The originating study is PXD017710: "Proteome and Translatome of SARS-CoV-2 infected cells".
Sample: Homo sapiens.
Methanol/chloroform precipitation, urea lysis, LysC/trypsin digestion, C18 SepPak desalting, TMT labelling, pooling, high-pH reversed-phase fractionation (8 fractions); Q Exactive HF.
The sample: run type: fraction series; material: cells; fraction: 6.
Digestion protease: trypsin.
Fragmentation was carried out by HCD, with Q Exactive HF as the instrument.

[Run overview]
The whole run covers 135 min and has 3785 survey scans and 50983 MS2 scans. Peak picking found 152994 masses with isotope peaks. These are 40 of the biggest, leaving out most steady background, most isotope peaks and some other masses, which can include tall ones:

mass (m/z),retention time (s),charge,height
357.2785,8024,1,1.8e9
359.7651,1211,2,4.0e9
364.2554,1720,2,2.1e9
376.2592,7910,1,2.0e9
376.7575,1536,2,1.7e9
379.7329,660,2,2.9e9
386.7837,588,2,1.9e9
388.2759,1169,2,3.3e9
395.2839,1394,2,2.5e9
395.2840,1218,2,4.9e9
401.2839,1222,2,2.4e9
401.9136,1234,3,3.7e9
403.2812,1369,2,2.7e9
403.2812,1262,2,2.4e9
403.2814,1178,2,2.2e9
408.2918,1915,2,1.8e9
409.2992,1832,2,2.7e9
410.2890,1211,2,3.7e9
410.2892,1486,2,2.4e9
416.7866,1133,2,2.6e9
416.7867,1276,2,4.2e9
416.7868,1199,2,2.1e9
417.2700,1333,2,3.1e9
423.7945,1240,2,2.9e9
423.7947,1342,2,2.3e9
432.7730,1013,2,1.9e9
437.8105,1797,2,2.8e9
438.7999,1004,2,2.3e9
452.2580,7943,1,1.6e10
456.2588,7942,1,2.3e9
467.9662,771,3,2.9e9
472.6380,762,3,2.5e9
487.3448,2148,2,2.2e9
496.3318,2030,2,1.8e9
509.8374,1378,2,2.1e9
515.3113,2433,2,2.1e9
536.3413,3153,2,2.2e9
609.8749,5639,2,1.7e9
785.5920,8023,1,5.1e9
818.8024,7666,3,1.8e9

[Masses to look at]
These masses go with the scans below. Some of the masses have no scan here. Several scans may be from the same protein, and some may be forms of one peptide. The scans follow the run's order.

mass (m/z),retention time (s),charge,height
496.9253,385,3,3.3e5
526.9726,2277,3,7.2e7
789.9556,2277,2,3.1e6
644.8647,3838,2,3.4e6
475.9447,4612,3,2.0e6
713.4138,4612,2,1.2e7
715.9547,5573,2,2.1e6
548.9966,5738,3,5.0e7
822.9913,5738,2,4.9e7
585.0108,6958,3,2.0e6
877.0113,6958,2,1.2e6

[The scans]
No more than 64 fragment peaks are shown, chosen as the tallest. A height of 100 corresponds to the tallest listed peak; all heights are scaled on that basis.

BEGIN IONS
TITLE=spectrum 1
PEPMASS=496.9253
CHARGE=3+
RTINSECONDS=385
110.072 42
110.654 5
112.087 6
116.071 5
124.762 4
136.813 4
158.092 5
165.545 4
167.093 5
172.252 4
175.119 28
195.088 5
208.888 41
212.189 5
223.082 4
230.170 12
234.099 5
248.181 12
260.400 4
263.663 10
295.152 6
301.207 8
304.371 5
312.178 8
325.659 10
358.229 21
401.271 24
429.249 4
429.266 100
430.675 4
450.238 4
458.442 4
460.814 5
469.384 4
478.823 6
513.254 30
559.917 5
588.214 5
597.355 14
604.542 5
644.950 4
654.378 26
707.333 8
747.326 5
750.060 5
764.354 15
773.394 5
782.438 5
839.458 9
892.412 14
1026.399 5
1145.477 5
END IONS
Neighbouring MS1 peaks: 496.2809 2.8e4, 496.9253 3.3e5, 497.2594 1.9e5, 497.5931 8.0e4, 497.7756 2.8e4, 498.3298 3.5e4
Explained peaks: 175.119 is y1, 312.178 is y2, 513.254 is y4, 325.659 is y5^2, 707.333 is y6, 764.354 is y7, 892.412 is y9, 301.207 is b1, 358.229 is b2, 429.266 is b3, 597.355 is b5, 654.378 is b6, 782.438 is b8, 839.458 is b9, 158.092 is y1-NH3, 295.152 is y2-NH3, 747.326 is y7-NH3, 401.271 is a3, 167.093 is internal GH-CO, 195.088 is internal GH, 110.072 is immonium H, 112.087 is immonium R-NH3, 230.170 is whole tag
Matches:
1. (tmt)-AGAPAGAGGHSNHR | firm
Source protein: E3 ubiquitin-protein ligase TRIM71 (TRIM71, Q2Q1W2)

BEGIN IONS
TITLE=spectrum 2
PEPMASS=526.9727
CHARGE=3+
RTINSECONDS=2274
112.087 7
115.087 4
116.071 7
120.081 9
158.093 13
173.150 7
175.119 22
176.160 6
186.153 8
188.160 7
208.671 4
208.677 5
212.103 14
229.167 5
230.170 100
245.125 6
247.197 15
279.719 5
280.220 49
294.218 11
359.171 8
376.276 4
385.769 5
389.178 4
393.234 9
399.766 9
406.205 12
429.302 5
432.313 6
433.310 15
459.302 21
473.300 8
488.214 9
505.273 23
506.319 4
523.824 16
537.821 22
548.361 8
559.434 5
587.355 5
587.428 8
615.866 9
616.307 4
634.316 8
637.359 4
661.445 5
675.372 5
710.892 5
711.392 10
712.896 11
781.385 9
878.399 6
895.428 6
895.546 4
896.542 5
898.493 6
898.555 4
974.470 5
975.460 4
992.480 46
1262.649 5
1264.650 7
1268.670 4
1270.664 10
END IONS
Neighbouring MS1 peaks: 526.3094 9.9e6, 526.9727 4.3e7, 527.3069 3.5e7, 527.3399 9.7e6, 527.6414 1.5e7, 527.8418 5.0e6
Explained peaks: 175.119 is y1, 406.205 is y4, 505.273 is y5, 634.316 is y6, 781.385 is y7, 895.428 is y8, 992.480 is y9, 587.428 is b1, 294.218 is b1^2, 399.766 is b3^2, 473.300 is b4^2, 537.821 is b5^2, 587.355 is b6^2, 615.866 is b7^2, 158.093 is y1-NH3, 245.125 is y2-NH3, 389.178 is y4-NH3, 616.307 is y6-H2O, 878.399 is y8-NH3, 974.470 is y9-H2O, 975.460 is y9-NH3, 559.434 is a1, 359.171 is internal PNF, 488.214 is internal PNFE, 112.087 is immonium R-NH3, 120.081 is immonium F, 230.170 is whole tag
Matches:
1. (tmt)-K(tmt)PNFEVGSSR | firm
Source protein: Anamorsin (CIAPIN1, Q6FI81)

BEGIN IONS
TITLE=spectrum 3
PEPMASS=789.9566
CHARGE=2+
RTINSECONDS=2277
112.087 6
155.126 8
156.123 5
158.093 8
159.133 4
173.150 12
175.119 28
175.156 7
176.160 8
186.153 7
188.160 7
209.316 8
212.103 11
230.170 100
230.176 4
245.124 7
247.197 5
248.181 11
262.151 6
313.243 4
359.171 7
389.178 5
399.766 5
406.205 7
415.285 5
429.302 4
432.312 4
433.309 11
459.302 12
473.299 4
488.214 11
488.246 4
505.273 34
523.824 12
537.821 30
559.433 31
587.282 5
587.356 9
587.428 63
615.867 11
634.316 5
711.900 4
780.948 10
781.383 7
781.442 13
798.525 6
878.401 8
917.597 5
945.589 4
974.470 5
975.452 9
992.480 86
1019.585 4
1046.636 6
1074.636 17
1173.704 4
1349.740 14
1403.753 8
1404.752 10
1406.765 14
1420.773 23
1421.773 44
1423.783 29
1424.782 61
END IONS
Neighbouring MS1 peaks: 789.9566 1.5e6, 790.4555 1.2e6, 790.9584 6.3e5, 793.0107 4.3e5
The same neutral mass as scan 2, in a different charge state and at about the same time. Recurring here: that scan's b6^2, b7^2, y1, y4, y5, y6, y7 and y9.
Explained peaks: 175.119 is y1, 262.151 is y2, 406.205 is y4, 505.273 is y5, 634.316 is y6, 781.383 is y7, 992.480 is y9, 587.428 is b1, 798.525 is b3, 945.589 is b4, 1074.636 is b5, 537.821 is b5^2, 1173.704 is b6, 587.356 is b6^2, 615.867 is b7^2, 158.093 is y1-NH3, 245.124 is y2-NH3, 389.178 is y4-NH3, 488.246 is y5-NH3, 878.401 is y8-NH3, 974.470 is y9-H2O, 975.452 is y9-NH3, 559.433 is a1, 917.597 is a4, 1046.636 is a5, 780.948 is precursor-H2O^2, 781.442 is precursor-NH3^2, 212.103 is internal PN, 359.171 is internal PNF, 488.214 is internal PNFE, 587.282 is internal PNFEV, 112.087 is immonium R-NH3, 230.170 is whole tag
Matches:
1. (tmt)-K(tmt)PNFEVGSSR | firm
Source protein: Anamorsin (CIAPIN1, Q6FI81)

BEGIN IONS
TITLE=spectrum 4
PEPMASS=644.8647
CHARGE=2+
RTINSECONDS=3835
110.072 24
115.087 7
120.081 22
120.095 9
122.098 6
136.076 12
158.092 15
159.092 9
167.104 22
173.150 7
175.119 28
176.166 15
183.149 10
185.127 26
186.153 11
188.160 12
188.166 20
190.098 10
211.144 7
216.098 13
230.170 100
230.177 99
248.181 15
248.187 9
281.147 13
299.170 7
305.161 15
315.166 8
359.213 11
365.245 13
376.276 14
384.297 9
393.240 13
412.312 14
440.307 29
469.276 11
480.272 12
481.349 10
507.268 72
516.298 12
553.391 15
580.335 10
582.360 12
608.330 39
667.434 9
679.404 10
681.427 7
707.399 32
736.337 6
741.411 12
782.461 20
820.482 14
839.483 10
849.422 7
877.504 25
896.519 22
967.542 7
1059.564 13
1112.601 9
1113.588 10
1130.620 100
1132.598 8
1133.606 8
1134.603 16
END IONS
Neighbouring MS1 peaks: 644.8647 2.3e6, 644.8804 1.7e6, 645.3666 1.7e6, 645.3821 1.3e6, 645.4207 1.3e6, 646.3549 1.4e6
Explained peaks: 175.119 is y1, 507.268 is y4, 736.337 is y6, 849.422 is y7, 440.307 is b2, 553.391 is b3, 667.434 is b4, 782.461 is b5, 839.483 is b6, 967.542 is b7, 158.092 is y1-NH3, 305.161 is y2-NH3, 412.312 is a2, 120.081 is immonium F, 230.170 is whole tag
Matches:
1. (tmt)-PLLNDGQFR | firm
Source protein: Carnitine O-palmitoyltransferase 2, mitochondrial (CPT2, P23786)

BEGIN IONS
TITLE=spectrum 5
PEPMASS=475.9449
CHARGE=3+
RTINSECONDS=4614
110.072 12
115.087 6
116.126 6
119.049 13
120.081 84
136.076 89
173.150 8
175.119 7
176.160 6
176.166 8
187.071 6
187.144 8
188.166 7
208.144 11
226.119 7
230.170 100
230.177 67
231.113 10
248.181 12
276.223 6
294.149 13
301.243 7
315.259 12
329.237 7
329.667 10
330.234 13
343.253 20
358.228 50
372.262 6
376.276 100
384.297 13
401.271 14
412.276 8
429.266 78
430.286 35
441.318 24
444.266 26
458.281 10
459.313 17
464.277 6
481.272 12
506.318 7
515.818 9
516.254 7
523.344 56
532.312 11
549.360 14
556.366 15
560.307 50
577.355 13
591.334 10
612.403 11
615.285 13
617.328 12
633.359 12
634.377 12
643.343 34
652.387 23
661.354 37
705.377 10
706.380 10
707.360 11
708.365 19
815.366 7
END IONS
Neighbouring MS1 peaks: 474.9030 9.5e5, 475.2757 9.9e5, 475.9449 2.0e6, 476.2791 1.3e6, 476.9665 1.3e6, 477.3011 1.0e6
Explained peaks: 376.276 is y1, 523.344 is y2, 652.387 is y3, 358.228 is b1, 429.266 is b2, 560.307 is b3, 661.354 is b4, 506.318 is y2-NH3, 634.377 is y3-H2O, 643.343 is b4-H2O, 330.234 is a1, 401.271 is a2, 532.312 is a3, 633.359 is a4, 120.081 is immonium F, 230.170 is whole tag
Matches:
1. (tmt)-QAMTLEFK(tmt) | firm
Source protein: Serine hydroxymethyltransferase, cytosolic (SHMT1, P34896)

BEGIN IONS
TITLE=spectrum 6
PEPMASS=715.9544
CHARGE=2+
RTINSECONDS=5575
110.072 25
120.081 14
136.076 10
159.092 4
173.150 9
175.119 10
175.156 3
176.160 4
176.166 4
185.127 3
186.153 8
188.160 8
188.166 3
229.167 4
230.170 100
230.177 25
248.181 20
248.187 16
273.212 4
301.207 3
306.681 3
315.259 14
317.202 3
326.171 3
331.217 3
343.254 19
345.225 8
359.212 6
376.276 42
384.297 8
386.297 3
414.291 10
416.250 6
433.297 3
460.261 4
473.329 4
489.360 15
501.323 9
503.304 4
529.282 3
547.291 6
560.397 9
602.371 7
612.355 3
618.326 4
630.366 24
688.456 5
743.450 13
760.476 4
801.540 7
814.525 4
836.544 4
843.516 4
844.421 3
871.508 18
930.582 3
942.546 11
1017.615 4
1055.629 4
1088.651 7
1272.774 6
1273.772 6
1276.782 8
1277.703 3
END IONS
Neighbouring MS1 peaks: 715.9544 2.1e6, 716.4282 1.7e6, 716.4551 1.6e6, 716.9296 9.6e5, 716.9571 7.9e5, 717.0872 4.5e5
Explained peaks: 376.276 is y1, 489.360 is y2, 560.397 is y3, 688.456 is y4, 801.540 is y5, 930.582 is y6, 1017.615 is y7, 1088.651 is y8, 343.254 is b1, 414.291 is b2, 501.323 is b3, 630.366 is b4, 743.450 is b5, 871.508 is b6, 942.546 is b7, 1055.629 is b8, 612.355 is b4-H2O, 315.259 is a1, 386.297 is a2, 473.329 is a3, 602.371 is a4, 843.516 is a6, 230.170 is whole tag
Matches:
1. (tmt)-LASELQALK(tmt) | firm
Source protein: Envoplakin (EVPL, Q92817)

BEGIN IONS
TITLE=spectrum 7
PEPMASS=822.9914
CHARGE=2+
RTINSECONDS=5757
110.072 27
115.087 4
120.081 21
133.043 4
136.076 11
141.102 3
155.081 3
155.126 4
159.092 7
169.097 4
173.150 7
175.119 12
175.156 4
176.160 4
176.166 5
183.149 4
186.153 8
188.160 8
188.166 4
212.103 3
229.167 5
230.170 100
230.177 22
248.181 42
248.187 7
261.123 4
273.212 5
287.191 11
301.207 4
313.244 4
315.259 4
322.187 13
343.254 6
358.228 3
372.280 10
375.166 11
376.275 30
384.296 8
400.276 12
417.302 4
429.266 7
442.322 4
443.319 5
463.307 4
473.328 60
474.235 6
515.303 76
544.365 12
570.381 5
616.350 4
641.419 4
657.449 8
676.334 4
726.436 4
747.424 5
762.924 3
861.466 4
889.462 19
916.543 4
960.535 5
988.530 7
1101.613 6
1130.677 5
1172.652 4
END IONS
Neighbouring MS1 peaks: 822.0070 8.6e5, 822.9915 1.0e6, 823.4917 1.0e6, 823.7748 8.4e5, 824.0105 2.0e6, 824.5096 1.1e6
Explained peaks: 376.275 is y1, 473.328 is y2, 544.365 is y3, 657.449 is y4, 1130.677 is y8, 287.191 is b1, 400.276 is b2, 515.303 is b3, 889.462 is b6, 988.530 is b7, 1101.613 is b8, 1172.652 is b9, 372.280 is a2, 861.466 is a6, 960.535 is a7, 375.166 is internal PYN, 474.235 is internal PYNV, 136.076 is immonium Y, 230.170 is whole tag
Matches:
1. (tmt)-GLDPYNVLAPK(tmt) | firm
Source protein: Cytochrome c oxidase subunit 5B, mitochondrial (COX5B, P10606)

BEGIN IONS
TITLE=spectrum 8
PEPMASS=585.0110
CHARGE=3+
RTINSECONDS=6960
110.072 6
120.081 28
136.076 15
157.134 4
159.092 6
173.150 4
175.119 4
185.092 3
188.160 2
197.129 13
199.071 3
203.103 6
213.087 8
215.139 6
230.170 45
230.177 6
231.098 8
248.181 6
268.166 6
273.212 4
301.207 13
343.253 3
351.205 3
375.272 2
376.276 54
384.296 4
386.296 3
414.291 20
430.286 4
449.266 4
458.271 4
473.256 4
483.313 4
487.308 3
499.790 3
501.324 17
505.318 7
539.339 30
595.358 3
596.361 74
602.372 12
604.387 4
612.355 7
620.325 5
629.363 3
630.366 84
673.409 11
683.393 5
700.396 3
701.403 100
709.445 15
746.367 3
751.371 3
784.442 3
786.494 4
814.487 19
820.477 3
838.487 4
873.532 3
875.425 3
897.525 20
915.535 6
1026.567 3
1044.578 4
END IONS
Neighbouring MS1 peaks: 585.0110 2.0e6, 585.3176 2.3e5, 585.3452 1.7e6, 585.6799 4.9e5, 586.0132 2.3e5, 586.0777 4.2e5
Explained peaks: 376.276 is y1, 539.339 is y2, 596.361 is y3, 709.445 is y4, 838.487 is y5, 301.207 is b1, 414.291 is b2, 501.324 is b3, 630.366 is b4, 701.403 is b5, 814.487 is b6, 915.535 is b7, 1044.578 is b8, 820.477 is y5-H2O, 483.313 is b3-H2O, 612.355 is b4-H2O, 683.393 is b5-H2O, 897.525 is b7-H2O, 1026.567 is b8-H2O, 273.212 is a1, 386.296 is a2, 602.372 is a4, 673.409 is a5, 786.494 is a6, 197.129 is internal LT-H2O, 203.103 is internal TE-CO, 213.087 is internal TE-H2O, 215.139 is internal LT, 231.098 is internal TE, 136.076 is immonium Y, 230.170 is whole tag
Matches:
1. (tmt)-ALSEALTELGYK(tmt) | firm
Source protein: Serine hydroxymethyltransferase, cytosolic (SHMT1, P34896)

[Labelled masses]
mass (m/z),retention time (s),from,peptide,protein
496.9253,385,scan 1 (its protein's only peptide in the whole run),(tmt)-AGAPAGAGGHSNHR,TRIM71 (rests on one peptide)
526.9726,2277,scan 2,(tmt)-K(tmt)PNFEVGSSR,CIAPIN1
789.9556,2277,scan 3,(tmt)-K(tmt)PNFEVGSSR,CIAPIN1
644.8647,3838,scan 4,(tmt)-PLLNDGQFR,CPT2
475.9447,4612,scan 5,(tmt)-QAMTLEFK(tmt),SHMT1
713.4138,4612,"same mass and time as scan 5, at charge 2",(tmt)-QAMTLEFK(tmt),SHMT1
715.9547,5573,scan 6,(tmt)-LASELQALK(tmt),EVPL
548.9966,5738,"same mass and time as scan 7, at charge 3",(tmt)-GLDPYNVLAPK(tmt),COX5B
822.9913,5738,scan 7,(tmt)-GLDPYNVLAPK(tmt),COX5B
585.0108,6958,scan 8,(tmt)-ALSEALTELGYK(tmt),SHMT1
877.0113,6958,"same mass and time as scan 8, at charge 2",(tmt)-ALSEALTELGYK(tmt),SHMT1

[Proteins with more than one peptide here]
- Scans 5 and 8: 2 peptides of Serine hydroxymethyltransferase, cytosolic (SHMT1, P34896). These scans cover residues 318-325 and 337-348 of its 483 residues.